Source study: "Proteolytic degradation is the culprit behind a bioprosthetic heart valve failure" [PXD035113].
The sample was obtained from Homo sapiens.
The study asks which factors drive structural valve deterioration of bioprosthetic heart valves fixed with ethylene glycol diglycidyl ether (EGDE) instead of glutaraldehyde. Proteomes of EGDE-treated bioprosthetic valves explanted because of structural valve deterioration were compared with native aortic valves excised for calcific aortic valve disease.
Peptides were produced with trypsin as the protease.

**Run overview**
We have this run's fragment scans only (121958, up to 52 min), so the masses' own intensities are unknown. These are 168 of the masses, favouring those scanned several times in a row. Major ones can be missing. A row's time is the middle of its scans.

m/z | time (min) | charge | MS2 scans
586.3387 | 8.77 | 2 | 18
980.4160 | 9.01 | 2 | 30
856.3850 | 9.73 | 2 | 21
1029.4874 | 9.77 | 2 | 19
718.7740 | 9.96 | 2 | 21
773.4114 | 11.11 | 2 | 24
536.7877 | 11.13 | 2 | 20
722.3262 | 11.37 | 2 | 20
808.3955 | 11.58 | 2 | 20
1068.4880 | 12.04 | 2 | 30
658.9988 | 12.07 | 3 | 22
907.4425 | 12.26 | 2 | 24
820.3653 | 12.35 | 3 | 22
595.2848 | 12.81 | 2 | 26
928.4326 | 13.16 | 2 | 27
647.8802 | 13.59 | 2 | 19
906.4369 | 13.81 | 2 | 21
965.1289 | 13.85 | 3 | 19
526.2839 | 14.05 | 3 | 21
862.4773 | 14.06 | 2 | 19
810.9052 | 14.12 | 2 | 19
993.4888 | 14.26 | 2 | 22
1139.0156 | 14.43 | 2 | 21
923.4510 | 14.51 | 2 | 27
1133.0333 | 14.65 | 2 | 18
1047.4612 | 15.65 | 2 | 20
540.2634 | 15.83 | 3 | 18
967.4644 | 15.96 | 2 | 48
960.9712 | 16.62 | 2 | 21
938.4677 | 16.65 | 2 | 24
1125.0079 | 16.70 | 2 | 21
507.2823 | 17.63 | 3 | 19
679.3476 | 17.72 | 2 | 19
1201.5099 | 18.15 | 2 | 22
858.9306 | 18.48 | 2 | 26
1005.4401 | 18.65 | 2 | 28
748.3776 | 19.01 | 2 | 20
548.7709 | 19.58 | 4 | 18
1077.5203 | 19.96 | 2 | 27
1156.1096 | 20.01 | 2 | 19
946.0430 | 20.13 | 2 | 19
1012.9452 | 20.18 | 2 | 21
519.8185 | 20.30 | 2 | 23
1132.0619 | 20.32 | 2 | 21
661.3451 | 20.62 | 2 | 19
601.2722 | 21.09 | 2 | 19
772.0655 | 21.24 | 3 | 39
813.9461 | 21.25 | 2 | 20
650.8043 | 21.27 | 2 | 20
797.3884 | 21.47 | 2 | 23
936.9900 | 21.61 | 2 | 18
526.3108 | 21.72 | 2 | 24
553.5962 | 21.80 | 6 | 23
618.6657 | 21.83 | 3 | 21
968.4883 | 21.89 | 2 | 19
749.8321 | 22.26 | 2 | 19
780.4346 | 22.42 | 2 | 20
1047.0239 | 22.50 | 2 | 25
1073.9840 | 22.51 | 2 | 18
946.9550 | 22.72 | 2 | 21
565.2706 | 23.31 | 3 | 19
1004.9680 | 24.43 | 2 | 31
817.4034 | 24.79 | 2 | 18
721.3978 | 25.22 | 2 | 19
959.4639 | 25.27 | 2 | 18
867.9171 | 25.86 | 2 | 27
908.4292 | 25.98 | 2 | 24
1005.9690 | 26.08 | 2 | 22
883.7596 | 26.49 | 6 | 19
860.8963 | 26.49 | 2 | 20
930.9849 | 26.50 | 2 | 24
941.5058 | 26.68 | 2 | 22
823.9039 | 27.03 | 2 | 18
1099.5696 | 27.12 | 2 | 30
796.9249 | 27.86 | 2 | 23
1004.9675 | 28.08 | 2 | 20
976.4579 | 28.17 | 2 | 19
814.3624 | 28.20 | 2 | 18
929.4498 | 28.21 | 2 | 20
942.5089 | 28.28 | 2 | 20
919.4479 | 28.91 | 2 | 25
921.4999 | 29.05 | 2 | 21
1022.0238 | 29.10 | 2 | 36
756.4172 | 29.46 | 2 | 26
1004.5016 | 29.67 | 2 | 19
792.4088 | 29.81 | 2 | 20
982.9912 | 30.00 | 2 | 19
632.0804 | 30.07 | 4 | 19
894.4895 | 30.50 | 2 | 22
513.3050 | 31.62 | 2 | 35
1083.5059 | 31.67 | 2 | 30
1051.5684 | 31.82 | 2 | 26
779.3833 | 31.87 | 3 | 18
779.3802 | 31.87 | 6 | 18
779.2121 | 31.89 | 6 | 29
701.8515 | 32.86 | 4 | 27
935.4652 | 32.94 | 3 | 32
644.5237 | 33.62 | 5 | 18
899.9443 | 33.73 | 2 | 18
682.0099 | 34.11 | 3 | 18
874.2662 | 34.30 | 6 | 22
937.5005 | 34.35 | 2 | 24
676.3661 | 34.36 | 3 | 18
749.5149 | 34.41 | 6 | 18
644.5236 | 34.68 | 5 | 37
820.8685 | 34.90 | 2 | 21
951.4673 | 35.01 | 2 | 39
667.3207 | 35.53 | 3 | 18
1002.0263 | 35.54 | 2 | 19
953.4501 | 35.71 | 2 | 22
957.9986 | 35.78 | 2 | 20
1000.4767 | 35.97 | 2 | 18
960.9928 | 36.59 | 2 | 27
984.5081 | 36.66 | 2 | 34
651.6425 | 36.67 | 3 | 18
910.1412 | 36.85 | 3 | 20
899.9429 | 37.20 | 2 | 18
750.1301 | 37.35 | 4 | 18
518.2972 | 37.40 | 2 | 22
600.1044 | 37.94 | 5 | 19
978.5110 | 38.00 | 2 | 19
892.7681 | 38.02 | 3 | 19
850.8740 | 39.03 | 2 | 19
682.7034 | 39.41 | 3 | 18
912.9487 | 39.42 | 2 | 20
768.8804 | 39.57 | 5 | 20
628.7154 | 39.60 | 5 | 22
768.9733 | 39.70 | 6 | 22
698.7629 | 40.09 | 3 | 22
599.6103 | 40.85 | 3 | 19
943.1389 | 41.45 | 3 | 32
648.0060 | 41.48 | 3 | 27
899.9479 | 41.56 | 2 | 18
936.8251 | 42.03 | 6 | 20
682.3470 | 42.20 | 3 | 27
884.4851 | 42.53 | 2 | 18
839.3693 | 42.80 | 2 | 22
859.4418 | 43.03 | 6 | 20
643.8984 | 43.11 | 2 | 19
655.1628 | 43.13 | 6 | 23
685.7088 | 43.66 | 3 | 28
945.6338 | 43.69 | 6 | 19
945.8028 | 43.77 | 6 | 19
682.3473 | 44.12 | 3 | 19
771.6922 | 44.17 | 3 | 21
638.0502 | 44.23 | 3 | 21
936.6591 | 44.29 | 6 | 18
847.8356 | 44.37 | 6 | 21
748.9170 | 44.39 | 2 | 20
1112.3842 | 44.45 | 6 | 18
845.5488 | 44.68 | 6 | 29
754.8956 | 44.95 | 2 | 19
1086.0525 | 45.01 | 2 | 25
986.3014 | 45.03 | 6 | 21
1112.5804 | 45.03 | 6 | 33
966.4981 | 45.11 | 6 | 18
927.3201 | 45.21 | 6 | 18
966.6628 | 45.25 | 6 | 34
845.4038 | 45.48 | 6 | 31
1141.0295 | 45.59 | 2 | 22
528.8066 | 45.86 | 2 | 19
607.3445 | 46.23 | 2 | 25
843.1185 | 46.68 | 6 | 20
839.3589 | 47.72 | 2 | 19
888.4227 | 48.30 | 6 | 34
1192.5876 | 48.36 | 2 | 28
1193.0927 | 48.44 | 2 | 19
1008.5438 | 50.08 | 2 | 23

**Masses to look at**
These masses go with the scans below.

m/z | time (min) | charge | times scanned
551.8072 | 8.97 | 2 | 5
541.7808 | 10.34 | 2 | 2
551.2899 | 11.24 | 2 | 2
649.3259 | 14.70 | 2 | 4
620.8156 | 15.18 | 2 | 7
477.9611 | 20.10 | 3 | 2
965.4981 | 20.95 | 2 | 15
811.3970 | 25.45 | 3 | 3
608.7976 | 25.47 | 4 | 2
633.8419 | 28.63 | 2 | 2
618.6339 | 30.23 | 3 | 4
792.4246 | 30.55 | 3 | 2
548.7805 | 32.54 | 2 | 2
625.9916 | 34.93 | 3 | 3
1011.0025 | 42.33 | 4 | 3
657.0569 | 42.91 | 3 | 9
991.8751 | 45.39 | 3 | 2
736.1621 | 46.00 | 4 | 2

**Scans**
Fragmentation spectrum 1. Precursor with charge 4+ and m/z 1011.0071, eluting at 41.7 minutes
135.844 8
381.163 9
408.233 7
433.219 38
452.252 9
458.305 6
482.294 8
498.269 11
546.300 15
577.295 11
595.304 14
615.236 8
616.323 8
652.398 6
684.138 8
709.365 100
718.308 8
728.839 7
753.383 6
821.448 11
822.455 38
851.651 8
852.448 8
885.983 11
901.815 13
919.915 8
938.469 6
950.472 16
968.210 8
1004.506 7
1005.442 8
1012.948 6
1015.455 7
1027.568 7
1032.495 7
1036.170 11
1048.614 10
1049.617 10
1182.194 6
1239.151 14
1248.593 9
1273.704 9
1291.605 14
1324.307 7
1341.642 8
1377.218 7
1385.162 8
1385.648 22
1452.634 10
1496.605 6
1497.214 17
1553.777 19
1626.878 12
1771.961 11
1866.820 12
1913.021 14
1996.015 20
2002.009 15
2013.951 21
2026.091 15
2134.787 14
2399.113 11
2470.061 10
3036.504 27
Fragment annotation:
m/z 433.219: y4
m/z 546.300: y5 +L
m/z 709.365: y6 +Y
m/z 822.455: y7 +I
m/z 1048.614: y9 +LL
m/z 1273.704: y11 +PQ
m/z 885.983: y16++
m/z 616.323: b6
m/z 753.383: b7 +H
m/z 1452.634: b13
m/z 1866.820: b16 +LDW
m/z 1015.455: b17++ +Y
m/z 2399.113: b20 +LQK
m/z 1248.593: b21++ +P
m/z 1497.214: b26++
m/z 1553.777: b27++ +L
m/z 1036.170: b27+++
m/z 718.308: b13-NH3++
m/z 1049.617: y9 M+1
Possible peptides:
- SSQSLLHSN[+0.9840]GYNYLDWYLQKPGQSPQLLIYLGSNR (40%)
- SSQSLLHSNGYN[+0.9840]YLDWYLQKPGQSPQLLIYLGSNR (10%)

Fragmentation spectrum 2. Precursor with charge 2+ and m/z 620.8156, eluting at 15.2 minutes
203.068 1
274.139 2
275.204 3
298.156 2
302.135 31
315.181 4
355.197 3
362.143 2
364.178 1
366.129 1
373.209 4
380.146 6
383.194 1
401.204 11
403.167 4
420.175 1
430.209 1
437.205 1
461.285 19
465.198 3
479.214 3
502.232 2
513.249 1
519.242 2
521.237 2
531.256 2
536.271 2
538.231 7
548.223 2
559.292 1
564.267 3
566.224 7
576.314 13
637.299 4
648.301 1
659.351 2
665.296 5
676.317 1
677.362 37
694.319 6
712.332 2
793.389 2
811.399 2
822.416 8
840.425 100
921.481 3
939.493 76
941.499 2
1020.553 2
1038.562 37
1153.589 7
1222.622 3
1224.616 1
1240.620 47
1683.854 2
Fragment annotation:
m/z 461.285: y3 +WKK
m/z 576.314: y4 +D
m/z 677.362: y5 +T
m/z 840.425: y6 +Y
m/z 939.493: y7 +V
m/z 1038.562: y8 +V
m/z 1153.589: y9 +D
m/z 203.068: b2 +SD
m/z 302.135: b3 +V
m/z 401.204: b4 +V
m/z 564.267: b5 +Y
m/z 559.292: y4-NH3
m/z 659.351: y5-H2O
m/z 822.416: y6-H2O
m/z 921.481: y7-H2O
m/z 1020.553: y8-H2O
m/z 383.194: b4-H2O
m/z 274.139: a3
m/z 373.209: a4
m/z 536.271: a5
m/z 1240.620: parent
m/z 315.181: int(WK)
m/z 380.146: int(YTD)
m/z 430.209: int(DWK)
m/z 479.214: int(VYTD)
m/z 531.256: int(TDWK)
m/z 566.224: int(YTDW)
Possible peptides:
- SDVVYTDWKK (99%)

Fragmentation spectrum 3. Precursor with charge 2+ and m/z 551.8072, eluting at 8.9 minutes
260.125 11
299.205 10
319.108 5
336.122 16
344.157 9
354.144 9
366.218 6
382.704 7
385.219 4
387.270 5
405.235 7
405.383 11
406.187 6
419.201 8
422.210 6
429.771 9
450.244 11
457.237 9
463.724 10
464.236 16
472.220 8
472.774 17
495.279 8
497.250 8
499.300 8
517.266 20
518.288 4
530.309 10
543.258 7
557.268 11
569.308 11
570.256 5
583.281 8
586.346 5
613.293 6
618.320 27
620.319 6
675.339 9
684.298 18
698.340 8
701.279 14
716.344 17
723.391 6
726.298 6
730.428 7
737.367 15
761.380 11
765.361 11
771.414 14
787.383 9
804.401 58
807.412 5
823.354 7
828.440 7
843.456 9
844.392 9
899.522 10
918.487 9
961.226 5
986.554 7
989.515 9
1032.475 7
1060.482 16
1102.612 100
Fragment annotation:
m/z 517.266: y4
m/z 618.320: y5 +T
m/z 804.401: y6 +W
m/z 989.515: y7 +K[+57.0215]
m/z 299.205: b2 +LK[+57.0215]
m/z 586.346: b4 +WT
m/z 828.440: b6 +NQ
m/z 385.219: y3-H2O
m/z 787.383: y6-NH3
m/z 569.308: b4-NH3
m/z 344.157: int(TNQ)
Possible peptides:
- LK[+57.0215]WTNQQK (85%)
- [+57.0215]-LKWTNQQK (5%)

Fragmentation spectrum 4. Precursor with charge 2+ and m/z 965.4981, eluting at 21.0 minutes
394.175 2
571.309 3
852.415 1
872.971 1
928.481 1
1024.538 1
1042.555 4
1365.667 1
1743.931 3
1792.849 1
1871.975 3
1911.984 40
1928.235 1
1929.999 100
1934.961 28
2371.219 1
Fragment annotation:
m/z 1042.555: y9
m/z 1743.931: y15
m/z 928.481: y8-NH3
m/z 1024.538: y9-H2O
m/z 394.175: b3-H2O
m/z 1929.999: parent
Possible peptides:
- [+57.0215]-EPQVYTLPPSRDELTK (35%)

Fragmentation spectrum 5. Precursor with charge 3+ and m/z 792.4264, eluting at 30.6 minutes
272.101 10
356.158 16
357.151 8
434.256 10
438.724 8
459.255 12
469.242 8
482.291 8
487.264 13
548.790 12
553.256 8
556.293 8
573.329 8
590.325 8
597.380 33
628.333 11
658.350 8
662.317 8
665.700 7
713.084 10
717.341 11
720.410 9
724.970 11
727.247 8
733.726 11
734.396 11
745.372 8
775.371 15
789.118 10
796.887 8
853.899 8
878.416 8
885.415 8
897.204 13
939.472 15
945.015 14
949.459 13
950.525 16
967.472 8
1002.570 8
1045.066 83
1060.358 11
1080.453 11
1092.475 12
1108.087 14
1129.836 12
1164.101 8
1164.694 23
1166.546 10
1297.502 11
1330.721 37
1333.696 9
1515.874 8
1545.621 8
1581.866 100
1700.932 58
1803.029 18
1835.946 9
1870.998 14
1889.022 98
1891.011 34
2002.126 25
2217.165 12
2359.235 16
Fragment annotation: -
Possible peptides: unassigned

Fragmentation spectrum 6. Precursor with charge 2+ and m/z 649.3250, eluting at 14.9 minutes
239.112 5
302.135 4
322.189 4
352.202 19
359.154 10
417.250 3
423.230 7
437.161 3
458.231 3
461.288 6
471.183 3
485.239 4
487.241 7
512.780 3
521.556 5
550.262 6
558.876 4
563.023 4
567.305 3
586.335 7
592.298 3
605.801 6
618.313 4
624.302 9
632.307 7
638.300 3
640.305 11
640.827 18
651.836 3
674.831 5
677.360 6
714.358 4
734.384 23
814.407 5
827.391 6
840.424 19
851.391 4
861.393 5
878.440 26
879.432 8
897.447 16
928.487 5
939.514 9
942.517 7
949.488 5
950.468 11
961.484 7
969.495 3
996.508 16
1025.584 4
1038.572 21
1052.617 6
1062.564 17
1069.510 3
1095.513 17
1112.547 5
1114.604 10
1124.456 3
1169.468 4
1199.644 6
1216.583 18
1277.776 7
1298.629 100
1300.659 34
Fragment annotation:
m/z 461.288: y3 +WKK
m/z 734.384: y5 +TD[+57.0215]
m/z 897.447: y6 +Y
m/z 996.508: y7 +V
m/z 302.135: b3 +SDV
m/z 879.432: y6-H2O
Possible peptides:
- SDVVYTD[+57.0215]WKK (35%)

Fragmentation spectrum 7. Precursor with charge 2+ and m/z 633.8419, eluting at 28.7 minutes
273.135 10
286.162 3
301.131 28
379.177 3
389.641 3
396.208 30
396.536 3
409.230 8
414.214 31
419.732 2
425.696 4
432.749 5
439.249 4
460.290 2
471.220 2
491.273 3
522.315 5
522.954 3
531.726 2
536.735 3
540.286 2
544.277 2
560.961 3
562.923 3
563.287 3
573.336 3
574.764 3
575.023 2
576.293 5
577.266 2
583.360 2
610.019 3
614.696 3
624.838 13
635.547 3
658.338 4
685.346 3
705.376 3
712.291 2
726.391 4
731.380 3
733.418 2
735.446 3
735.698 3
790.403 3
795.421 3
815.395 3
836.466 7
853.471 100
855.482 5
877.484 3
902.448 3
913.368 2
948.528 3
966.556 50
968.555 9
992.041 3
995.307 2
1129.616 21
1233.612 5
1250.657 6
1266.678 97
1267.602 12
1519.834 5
Fragment annotation:
m/z 409.230: y3 +PHR
m/z 522.315: y4 +L
m/z 853.471: y7 +PFS
m/z 966.556: y8 +L
m/z 1129.616: y9 +Y
m/z 301.131: b2 +HY
m/z 414.214: b3 +L
m/z 658.338: b5 +PF
m/z 396.208: b3-H2O
m/z 273.135: a2
m/z 624.838: parent-H2O++
m/z 1266.678: parent
Possible peptides:
- HYLPFSLPHR (99%)

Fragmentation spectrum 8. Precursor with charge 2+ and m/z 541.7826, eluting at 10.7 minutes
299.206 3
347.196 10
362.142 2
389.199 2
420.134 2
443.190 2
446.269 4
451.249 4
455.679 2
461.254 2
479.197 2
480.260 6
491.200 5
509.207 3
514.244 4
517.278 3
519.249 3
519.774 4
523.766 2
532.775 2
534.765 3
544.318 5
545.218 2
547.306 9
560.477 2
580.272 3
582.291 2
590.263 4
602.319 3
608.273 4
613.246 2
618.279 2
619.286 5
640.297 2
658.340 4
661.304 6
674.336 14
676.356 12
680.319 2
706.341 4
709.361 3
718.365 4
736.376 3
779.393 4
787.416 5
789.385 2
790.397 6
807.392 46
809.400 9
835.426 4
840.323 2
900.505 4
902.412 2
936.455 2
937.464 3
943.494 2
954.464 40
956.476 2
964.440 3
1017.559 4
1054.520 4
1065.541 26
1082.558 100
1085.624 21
Fragment annotation:
m/z 347.196: y3 +AEK
m/z 446.269: y4 +V
m/z 547.306: y5 +T
m/z 676.356: y6 +E
m/z 807.392: y7 +M
m/z 954.464: y8 +F
m/z 736.376: b6
m/z 936.455: b8 +AE
m/z 658.340: y6-H2O
m/z 789.385: y7-H2O
m/z 389.199: b3-H2O
m/z 619.286: b5-H2O
m/z 718.365: b6-H2O
m/z 790.397: b7-NH3
m/z 532.775: parent-H2O++
m/z 1082.558: parent
m/z 362.142: int(MET)
m/z 509.207: int(FMET)
Possible peptides:
- KFMETVAEK (99%)

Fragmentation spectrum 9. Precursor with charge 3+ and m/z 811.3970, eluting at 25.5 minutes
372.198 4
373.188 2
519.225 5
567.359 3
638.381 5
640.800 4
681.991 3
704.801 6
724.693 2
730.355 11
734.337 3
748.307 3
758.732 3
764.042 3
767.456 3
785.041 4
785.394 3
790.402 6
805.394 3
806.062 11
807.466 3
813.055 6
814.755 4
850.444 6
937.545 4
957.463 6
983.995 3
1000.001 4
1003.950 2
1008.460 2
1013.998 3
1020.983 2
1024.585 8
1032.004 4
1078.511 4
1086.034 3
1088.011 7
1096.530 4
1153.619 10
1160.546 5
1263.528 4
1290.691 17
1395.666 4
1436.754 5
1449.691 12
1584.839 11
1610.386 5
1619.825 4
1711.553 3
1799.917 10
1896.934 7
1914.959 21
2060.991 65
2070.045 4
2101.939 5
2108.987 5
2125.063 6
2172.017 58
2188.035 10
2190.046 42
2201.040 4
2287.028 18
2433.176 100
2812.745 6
Fragment annotation:
m/z 567.359: y5
m/z 767.456: y7 +EA
m/z 937.545: y9 +GL
m/z 1024.585: y10 +S
m/z 1153.619: y11 +E
m/z 1290.691: y12 +H
m/z 1584.839: y14 +FF
m/z 1799.917: y16 +TN
m/z 957.463: y17++ +N
m/z 2060.991: y18 +M[+15.9949]
m/z 730.355: y19+++ +Q
m/z 519.225: b5
m/z 704.801: b12++
m/z 748.307: b13++ +S
m/z 2101.939: b19
m/z 1896.934: y17-NH3
m/z 2172.017: y19-NH3
m/z 1086.034: y19-H2O++
m/z 2108.987: b20-CH4SO
m/z 805.394: parent-H2O+++
Possible peptides:
- SGVQM[+15.9949]NTNFFHESGLEAHVALK (99%)

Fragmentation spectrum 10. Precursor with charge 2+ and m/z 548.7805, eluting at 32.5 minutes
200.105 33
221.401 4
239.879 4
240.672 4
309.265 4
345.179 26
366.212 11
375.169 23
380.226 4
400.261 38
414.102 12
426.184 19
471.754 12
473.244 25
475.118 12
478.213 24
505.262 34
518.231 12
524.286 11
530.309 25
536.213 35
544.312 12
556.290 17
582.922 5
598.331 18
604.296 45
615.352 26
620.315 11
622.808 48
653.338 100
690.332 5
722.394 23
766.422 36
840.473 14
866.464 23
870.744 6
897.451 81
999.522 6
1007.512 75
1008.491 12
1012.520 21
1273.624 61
Fragment annotation:
m/z 524.286: y4
m/z 653.338: y5 +E
m/z 766.422: y6 +L
m/z 897.451: y7 +M
m/z 200.105: b2 +AQ
m/z 1007.512: y8-H2O
m/z 1008.491: y8-NH3
m/z 473.244: int(MLEV)
Possible peptides:
- AQMLEVMFK (99%)

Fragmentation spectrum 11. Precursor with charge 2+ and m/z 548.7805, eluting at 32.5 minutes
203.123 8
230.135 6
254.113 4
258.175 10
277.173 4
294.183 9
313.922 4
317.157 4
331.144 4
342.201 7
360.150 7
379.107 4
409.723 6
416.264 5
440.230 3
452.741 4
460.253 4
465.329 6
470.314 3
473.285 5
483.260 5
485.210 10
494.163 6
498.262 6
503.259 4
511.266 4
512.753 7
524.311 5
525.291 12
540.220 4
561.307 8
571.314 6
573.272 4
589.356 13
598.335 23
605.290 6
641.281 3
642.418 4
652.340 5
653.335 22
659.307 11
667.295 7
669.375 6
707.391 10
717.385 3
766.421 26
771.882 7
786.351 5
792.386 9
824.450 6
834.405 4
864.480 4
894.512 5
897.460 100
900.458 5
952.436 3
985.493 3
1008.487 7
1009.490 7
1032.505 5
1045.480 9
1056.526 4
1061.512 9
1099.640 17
The same precursor as scan 10 and at about the same time. Recurring here: that scan's y5, y6 and y7.
Fragment annotation:
m/z 294.183: y2 +FK
m/z 653.335: y5 +EVM
m/z 766.421: y6 +L
m/z 897.460: y7 +M
m/z 331.144: b3 +AQM
m/z 573.272: b5 +LE
m/z 440.230: y7-H2O++
m/z 1008.487: y8-NH3
m/z 786.351: b7-NH3
m/z 342.201: int(LEV)
m/z 1009.490: y8-NH3 M+1
Possible peptides:
- AQMLEVMFK (99%)

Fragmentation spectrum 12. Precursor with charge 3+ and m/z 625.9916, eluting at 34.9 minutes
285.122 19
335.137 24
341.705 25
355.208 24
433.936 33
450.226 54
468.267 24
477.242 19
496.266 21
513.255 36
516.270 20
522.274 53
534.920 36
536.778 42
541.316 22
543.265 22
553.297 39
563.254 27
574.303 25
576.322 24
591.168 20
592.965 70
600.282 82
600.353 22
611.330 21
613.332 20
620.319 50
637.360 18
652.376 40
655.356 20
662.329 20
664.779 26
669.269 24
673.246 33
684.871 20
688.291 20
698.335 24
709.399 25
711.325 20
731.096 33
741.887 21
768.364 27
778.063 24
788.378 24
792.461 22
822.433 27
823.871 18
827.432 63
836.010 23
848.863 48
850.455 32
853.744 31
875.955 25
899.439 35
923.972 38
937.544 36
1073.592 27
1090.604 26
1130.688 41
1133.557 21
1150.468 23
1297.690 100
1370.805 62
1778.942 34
Fragment annotation:
m/z 513.255: y4
m/z 600.282: y5 +S
m/z 899.439: y7 +LW
m/z 450.226: y7++
m/z 543.265: y8++ +W
m/z 1297.690: y10 +VL
m/z 684.871: y11++ +A
m/z 592.965: y16+++
m/z 1090.604: b11
m/z 768.364: y6-H2O
m/z 1073.592: b11-NH3
m/z 620.319: parent-NH3+++
Possible peptides:
- VGS[-18.0106]PNAAVLWLWSSHNR (35%)

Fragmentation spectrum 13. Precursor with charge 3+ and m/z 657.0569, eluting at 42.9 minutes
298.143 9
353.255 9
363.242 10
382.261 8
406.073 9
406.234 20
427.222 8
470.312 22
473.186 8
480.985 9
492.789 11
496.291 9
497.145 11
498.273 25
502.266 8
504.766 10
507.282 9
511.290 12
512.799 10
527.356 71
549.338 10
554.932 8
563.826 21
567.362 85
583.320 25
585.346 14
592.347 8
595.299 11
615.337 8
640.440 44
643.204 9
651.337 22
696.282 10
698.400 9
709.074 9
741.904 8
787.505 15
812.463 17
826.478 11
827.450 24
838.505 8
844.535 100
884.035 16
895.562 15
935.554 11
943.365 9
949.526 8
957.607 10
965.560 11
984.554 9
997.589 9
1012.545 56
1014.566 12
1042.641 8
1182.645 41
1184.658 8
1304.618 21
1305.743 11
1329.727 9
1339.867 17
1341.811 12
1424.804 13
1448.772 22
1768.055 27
Fragment annotation:
m/z 527.356: y5
m/z 640.440: y6 +L
m/z 787.505: y7 +F
m/z 844.535: y8 +G
m/z 957.607: y9 +L
m/z 884.035: y15++
m/z 826.478: b7
m/z 1012.545: b8 +W
m/z 1182.645: b10 +LG
m/z 1329.727: b11 +F
m/z 563.826: y10-NH3++
m/z 427.222: b4-H2O
m/z 498.273: b8-NH3++
m/z 583.320: b10-NH3++
m/z 1424.804: b12-H2O
m/z 741.904: b13-NH3++
m/z 984.554: a8
m/z 496.291: int(PVWL)
m/z 511.290: int(EK[+57.0215]PV)
Possible peptides:
- TTIEK[+57.0215]PVWLGFLGPIIK (30%)
- TTIE[+57.0215]KPVWLGFLGPIIK (5%)

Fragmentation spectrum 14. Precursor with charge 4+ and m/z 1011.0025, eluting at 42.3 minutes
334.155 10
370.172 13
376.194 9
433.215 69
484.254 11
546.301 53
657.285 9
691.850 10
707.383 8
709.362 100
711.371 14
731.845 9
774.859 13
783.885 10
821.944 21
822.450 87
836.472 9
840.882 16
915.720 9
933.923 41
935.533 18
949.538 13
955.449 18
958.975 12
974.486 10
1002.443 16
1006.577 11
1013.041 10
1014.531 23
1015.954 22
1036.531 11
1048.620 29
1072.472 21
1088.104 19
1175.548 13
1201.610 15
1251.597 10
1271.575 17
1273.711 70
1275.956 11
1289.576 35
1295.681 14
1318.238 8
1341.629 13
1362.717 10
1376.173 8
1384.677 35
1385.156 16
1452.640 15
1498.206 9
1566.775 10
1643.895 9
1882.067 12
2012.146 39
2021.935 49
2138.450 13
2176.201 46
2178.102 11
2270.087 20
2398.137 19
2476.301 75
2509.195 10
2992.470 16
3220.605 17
Fragment annotation:
m/z 376.194: y3 +SNR
m/z 433.215: y4 +G
m/z 546.301: y5 +L
m/z 709.362: y6 +Y
m/z 822.450: y7 +I
m/z 935.533: y8 +L
m/z 1048.620: y9 +L
m/z 1273.711: y11 +PQ
m/z 821.944: y15++
m/z 2012.146: y18 +LQK
m/z 1006.577: y18++
m/z 1088.104: y19++ +Y
m/z 2476.301: y21 +DW
m/z 955.449: b9
m/z 1175.548: b11 +GY
m/z 1289.576: b12 +N
m/z 1452.640: b13 +Y
m/z 840.882: b15++ +LD
m/z 933.923: b16++ +W
m/z 1271.575: b12-H2O
m/z 774.859: b14-NH3++
m/z 370.172: int(PGQS)
Possible peptides:
- SSQSLLHSN[+0.9840]GYNYLDWYLQKPGQSPQLLIYLGSNR (85%)
- SSQ[+0.9840]SLLHSNGYNYLDWYLQKPGQSPQLLIYLGSNR (5%)

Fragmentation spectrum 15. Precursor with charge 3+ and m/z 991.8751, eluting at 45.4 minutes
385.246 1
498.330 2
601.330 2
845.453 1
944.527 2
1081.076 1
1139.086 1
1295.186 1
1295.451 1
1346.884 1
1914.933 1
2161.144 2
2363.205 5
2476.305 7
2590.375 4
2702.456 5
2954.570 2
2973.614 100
Fragment annotation: -
Possible peptides: not identified

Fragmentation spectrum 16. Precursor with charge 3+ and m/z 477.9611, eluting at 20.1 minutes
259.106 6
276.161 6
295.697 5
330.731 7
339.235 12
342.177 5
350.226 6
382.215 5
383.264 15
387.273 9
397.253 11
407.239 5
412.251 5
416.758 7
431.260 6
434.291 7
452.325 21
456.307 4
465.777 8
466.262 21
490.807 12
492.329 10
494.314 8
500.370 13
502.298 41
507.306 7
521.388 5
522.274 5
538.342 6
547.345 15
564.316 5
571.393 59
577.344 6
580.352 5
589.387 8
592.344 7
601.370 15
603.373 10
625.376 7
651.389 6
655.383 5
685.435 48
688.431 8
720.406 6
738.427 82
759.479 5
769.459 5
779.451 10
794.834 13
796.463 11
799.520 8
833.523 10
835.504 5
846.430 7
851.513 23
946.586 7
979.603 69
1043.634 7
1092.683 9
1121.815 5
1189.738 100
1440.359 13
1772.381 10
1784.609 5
Fragment annotation:
m/z 431.260: y4
m/z 502.298: y5 +A
m/z 601.370: y6 +V
m/z 738.427: y7 +H
m/z 851.513: y8 +L
m/z 979.603: y9 +K
m/z 1092.683: y10 +L
m/z 1189.738: y11 +P
m/z 397.253: y11+++
m/z 538.342: y10-NH3++
m/z 651.389: y12-NH3++
m/z 342.177: int(VAGN)
m/z 452.325: int(PLKL)
m/z 492.329: int(LKLH)
Possible peptides:
- LEPLKLHVAGNLK (99%)

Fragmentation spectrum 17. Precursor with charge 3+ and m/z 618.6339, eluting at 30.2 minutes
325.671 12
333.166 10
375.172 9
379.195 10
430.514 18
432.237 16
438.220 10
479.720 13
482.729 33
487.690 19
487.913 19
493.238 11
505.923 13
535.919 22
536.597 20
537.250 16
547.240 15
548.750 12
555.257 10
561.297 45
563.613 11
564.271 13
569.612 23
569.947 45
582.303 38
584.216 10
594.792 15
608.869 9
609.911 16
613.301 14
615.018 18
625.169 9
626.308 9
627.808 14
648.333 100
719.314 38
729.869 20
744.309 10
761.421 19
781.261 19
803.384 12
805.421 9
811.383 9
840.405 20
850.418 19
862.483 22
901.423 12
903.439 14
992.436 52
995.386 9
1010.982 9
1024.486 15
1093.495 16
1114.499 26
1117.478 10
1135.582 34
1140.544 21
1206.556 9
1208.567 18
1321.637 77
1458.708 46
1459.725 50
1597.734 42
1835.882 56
Fragment annotation:
m/z 561.297: y4
m/z 648.333: y5 +S
m/z 761.421: y6 +L
m/z 1135.582: y9 +IC[+57.0215]T
m/z 1321.637: y11 +AD
m/z 1458.708: y12 +H
m/z 803.384: y13++ +F
m/z 569.612: y14+++ +T
m/z 719.314: b6
m/z 992.436: b8 +IC[+57.0215]
m/z 1093.495: b9 +T
m/z 547.240: b9++
m/z 1206.556: b10 +L
m/z 840.405: b14++
m/z 375.172: int(IC[+57.0215]T)
m/z 569.947: y14+++ M+1
Possible peptides:
- FTFHADIC[+57.0215]TLSEKER (99%)

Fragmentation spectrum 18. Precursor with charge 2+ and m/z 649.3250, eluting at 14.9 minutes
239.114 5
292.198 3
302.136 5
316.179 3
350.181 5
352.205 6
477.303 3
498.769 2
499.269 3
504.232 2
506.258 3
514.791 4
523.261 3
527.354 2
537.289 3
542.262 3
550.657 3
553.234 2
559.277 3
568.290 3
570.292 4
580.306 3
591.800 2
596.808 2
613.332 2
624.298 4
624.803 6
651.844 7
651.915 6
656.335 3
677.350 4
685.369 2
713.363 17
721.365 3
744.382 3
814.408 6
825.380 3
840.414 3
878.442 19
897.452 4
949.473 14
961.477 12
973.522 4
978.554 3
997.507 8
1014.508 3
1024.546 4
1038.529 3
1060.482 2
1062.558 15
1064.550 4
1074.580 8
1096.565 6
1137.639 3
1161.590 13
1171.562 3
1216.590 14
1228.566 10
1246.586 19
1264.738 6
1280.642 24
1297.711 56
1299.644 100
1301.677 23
Fragment annotation: -
Possible peptides: not identified

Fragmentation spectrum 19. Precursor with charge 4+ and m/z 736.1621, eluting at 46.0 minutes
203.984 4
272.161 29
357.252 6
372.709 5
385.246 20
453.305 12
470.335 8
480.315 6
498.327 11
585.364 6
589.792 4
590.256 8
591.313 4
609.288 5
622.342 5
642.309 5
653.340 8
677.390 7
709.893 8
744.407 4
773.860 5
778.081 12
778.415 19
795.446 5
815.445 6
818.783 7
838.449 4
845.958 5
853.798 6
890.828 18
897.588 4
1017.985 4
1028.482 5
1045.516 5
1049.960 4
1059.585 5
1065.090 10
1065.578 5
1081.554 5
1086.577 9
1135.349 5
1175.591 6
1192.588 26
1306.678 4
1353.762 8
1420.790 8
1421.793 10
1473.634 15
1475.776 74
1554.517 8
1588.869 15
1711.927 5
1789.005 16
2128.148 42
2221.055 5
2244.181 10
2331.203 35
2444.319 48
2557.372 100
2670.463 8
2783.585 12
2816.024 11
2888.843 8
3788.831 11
Fragment annotation:
m/z 744.407: y7
m/z 372.709: y7++
m/z 1045.516: y9 +WD
m/z 1192.588: y10 +F
m/z 653.340: y11++ +L
m/z 709.893: y12++ +L
m/z 1475.776: y13 +G
m/z 1588.869: y14 +I
m/z 1789.005: y16 +VT
m/z 1065.090: y19++ +PDK
m/z 2244.181: y20 +D
m/z 2331.203: y21 +S
m/z 2444.319: y22 +L
m/z 815.445: y22+++
m/z 2557.372: y23 +L
m/z 2670.463: y24 +L
m/z 890.828: y24+++
m/z 2783.585: y25 +L
m/z 1420.790: y26++ +G
m/z 272.161: b3 +TGL
m/z 385.246: b4 +L
m/z 498.327: b5 +L
m/z 1353.762: b13
m/z 677.390: b13++
m/z 1028.482: y9-NH3
m/z 480.315: b5-H2O
m/z 795.446: b8-H2O
m/z 357.252: a4
m/z 470.335: a5
Possible peptides:
- TGLLLLSDPDKVTIGLLFWDGRGEGLR (99%)

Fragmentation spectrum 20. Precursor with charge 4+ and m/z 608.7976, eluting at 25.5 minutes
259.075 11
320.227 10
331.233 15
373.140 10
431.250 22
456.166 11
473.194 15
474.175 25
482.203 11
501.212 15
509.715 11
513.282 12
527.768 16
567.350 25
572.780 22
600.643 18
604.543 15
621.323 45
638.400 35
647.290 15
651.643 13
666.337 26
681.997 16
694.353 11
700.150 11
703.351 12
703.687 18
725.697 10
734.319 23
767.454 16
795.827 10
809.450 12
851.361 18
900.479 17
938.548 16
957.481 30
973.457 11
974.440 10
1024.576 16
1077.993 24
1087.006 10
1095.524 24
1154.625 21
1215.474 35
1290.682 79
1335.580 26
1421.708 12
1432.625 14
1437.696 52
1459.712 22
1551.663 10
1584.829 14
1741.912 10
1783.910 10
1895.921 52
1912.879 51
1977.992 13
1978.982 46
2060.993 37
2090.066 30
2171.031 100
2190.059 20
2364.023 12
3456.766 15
The same neutral mass as scan 9, at another charge and at about the same time. Recurring here: that scan's y5, y7, y10, y12, y14, y17++ and y18.
Fragment annotation:
m/z 331.233: y3 +ALK
m/z 567.350: y5 +HV
m/z 638.400: y6 +A
m/z 767.454: y7 +E
m/z 1024.576: y10 +SGL
m/z 1290.682: y12 +HE
m/z 1584.829: y14 +FF
m/z 600.643: y16+++ +TN
m/z 957.481: y17++ +N
m/z 2060.993: y18 +M[+15.9949]
m/z 734.319: b7
m/z 1087.006: b20++
m/z 1895.921: y17-H2O
m/z 2171.031: y19-H2O
m/z 501.212: b5-H2O
m/z 1077.993: b20-H2O++
m/z 604.543: parent-NH3++++
Possible peptides:
- SGVQM[+15.9949]NTNFFHESGLEAHVALK (99%)

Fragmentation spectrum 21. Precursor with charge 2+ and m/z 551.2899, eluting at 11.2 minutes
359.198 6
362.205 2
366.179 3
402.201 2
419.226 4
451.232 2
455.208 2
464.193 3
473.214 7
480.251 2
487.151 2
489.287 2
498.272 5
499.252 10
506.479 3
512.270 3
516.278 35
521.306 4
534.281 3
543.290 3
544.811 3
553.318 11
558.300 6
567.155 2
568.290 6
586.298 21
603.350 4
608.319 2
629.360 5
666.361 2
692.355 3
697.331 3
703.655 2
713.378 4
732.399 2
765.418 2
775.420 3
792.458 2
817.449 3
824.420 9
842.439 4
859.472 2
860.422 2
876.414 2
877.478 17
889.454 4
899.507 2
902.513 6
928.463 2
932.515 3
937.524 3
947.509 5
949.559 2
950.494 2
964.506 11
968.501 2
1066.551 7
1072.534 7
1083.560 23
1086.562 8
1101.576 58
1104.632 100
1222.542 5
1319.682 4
Fragment annotation:
m/z 362.205: y3 +TNK
m/z 419.226: y4 +G
m/z 516.278: y5 +P
m/z 629.360: y6 +I
m/z 877.478: y8 +TF
m/z 964.506: y9 +S
m/z 473.214: b4
m/z 586.298: b5 +I
m/z 402.201: y4-NH3
m/z 498.272: y5-H2O
m/z 499.252: y5-NH3
m/z 859.472: y8-H2O
m/z 455.208: b4-H2O
m/z 568.290: b5-H2O
m/z 558.300: a5
m/z 1101.576: parent
Possible peptides:
- HSTFIPGTNK (99%)

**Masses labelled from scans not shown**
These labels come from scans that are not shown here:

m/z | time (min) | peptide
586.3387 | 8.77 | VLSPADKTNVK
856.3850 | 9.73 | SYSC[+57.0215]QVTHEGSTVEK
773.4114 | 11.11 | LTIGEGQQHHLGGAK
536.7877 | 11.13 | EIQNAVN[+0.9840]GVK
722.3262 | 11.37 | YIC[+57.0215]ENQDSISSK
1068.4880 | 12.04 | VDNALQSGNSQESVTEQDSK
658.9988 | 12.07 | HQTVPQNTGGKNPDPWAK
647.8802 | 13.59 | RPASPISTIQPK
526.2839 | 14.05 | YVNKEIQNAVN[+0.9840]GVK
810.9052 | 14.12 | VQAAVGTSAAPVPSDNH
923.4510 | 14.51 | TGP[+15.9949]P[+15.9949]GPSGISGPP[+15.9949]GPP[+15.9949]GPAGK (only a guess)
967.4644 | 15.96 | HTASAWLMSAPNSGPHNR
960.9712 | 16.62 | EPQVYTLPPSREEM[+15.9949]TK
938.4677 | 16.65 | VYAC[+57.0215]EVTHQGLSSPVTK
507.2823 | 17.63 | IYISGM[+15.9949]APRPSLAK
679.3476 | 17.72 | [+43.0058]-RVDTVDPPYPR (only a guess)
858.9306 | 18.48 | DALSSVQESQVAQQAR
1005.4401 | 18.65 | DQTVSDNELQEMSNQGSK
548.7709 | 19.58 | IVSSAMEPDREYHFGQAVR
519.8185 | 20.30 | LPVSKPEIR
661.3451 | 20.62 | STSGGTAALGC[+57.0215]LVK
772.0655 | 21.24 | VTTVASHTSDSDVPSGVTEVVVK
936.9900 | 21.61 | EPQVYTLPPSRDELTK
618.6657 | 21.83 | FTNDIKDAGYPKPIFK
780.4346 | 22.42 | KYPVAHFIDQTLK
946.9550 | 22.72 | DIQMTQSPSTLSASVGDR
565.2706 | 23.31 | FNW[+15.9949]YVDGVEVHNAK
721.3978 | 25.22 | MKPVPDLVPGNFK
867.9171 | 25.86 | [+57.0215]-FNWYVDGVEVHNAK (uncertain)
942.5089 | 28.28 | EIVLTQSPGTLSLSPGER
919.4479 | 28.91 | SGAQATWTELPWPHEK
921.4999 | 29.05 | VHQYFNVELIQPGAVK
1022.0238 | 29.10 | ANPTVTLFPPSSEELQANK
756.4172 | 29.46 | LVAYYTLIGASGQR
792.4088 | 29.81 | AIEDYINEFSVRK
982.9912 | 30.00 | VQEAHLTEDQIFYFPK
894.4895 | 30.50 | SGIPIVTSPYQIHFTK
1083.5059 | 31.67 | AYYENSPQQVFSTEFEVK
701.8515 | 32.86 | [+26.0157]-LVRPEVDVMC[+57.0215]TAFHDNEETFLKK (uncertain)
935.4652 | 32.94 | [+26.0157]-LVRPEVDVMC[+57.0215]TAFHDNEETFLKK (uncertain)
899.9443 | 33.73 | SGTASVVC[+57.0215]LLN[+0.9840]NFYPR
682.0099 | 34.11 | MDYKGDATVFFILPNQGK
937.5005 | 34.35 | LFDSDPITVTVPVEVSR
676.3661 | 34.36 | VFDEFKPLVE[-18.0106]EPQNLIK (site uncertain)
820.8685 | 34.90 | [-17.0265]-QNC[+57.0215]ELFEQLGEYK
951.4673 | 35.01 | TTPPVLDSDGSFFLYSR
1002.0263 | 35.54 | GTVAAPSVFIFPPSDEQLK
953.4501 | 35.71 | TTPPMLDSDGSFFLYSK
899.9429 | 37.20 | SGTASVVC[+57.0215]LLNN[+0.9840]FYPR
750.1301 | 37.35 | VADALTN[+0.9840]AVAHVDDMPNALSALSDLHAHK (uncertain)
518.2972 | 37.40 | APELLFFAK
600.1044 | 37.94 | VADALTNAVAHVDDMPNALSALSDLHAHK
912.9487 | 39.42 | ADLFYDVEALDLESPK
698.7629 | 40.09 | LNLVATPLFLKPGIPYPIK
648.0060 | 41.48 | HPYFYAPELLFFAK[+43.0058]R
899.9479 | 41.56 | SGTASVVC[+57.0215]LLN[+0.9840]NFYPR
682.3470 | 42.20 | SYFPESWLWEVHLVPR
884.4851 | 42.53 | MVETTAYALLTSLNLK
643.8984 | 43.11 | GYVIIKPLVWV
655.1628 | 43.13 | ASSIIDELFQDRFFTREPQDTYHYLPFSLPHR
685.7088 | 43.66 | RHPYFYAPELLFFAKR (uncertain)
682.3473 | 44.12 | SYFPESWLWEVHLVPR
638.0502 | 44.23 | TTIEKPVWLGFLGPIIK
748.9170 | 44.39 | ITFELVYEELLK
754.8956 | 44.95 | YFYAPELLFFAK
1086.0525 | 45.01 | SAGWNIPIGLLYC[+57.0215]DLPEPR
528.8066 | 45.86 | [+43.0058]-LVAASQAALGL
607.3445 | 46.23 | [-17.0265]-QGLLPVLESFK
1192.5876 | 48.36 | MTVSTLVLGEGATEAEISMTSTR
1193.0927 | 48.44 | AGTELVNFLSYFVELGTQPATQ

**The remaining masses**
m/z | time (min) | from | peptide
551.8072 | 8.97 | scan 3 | LK[+57.0215]WTNQQK (site uncertain)
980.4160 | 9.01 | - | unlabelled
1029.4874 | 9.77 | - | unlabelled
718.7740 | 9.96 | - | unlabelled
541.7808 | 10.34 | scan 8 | KFMETVAEK
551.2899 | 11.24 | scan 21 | HSTFIPGTNK
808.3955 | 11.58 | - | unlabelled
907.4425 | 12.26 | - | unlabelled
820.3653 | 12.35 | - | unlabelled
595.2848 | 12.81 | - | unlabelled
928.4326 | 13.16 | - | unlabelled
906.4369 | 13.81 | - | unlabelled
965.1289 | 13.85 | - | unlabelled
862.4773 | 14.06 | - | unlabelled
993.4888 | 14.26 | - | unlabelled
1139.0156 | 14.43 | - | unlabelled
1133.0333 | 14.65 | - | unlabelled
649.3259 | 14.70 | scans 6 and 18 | SDVVYTD[+57.0215]WKK (only a guess)
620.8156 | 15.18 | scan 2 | SDVVYTDWKK
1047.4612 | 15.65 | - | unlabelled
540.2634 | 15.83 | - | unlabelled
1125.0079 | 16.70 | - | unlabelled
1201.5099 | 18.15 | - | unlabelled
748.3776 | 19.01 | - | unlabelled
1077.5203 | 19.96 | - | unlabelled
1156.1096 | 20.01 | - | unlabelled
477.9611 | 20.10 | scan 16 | LEPLKLHVAGNLK
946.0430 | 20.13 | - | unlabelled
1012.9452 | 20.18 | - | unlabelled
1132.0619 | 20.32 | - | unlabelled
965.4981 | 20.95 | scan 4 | [+57.0215]-EPQVYTLPPSRDELTK (only a guess)
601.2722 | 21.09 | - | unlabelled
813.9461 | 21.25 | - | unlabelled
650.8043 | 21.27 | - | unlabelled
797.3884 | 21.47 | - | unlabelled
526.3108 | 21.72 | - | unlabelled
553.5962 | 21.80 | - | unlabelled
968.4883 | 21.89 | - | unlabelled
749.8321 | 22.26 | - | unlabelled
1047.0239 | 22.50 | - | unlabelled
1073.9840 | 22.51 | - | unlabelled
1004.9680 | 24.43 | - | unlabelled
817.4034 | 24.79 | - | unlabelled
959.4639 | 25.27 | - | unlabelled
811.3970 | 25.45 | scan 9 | SGVQM[+15.9949]NTNFFHESGLEAHVALK
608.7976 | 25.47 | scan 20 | SGVQM[+15.9949]NTNFFHESGLEAHVALK
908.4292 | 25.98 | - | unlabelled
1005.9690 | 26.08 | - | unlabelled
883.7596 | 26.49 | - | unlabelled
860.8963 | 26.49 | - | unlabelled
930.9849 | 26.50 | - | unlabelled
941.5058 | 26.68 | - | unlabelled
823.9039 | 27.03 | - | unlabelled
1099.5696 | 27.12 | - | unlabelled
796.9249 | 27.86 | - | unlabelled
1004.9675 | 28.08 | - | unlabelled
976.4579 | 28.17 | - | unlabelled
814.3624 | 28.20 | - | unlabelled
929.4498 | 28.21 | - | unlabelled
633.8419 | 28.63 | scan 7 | HYLPFSLPHR
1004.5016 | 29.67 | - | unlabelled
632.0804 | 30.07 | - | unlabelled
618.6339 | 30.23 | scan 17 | FTFHADIC[+57.0215]TLSEKER
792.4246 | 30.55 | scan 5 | unlabelled
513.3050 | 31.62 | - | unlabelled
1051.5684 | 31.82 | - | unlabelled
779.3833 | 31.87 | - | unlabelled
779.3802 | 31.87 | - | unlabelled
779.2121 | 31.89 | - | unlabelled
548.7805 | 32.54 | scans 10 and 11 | AQMLEVMFK
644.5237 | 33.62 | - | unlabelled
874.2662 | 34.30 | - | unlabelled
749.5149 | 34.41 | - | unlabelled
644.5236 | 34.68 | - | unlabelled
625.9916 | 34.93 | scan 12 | VGS[-18.0106]PNAAVLWLWSSHNR (only a guess)
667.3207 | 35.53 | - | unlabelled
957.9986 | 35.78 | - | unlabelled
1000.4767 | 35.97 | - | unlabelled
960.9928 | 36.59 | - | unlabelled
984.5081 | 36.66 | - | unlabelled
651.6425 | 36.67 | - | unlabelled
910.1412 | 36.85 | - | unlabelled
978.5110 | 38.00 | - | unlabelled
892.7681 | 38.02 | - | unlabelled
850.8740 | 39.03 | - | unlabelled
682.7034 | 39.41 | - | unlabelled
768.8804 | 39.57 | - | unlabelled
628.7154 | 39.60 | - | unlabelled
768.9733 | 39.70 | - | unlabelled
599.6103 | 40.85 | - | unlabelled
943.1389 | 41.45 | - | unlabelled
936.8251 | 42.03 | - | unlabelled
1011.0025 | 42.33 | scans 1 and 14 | SSQSLLHSN[+0.9840]GYNYLDWYLQKPGQSPQLLIYLGSNR (site uncertain)
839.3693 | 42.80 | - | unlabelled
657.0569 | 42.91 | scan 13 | TTIEK[+57.0215]PVWLGFLGPIIK (only a guess)
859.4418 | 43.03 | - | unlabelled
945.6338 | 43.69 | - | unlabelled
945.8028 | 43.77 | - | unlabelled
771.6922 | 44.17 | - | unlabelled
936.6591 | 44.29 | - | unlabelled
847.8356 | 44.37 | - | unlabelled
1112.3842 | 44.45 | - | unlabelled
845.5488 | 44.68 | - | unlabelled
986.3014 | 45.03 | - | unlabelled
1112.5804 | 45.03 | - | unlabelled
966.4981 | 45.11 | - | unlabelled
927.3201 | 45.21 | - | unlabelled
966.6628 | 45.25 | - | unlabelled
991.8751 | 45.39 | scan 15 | unlabelled
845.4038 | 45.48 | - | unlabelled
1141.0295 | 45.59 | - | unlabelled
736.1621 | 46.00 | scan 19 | TGLLLLSDPDKVTIGLLFWDGRGEGLR
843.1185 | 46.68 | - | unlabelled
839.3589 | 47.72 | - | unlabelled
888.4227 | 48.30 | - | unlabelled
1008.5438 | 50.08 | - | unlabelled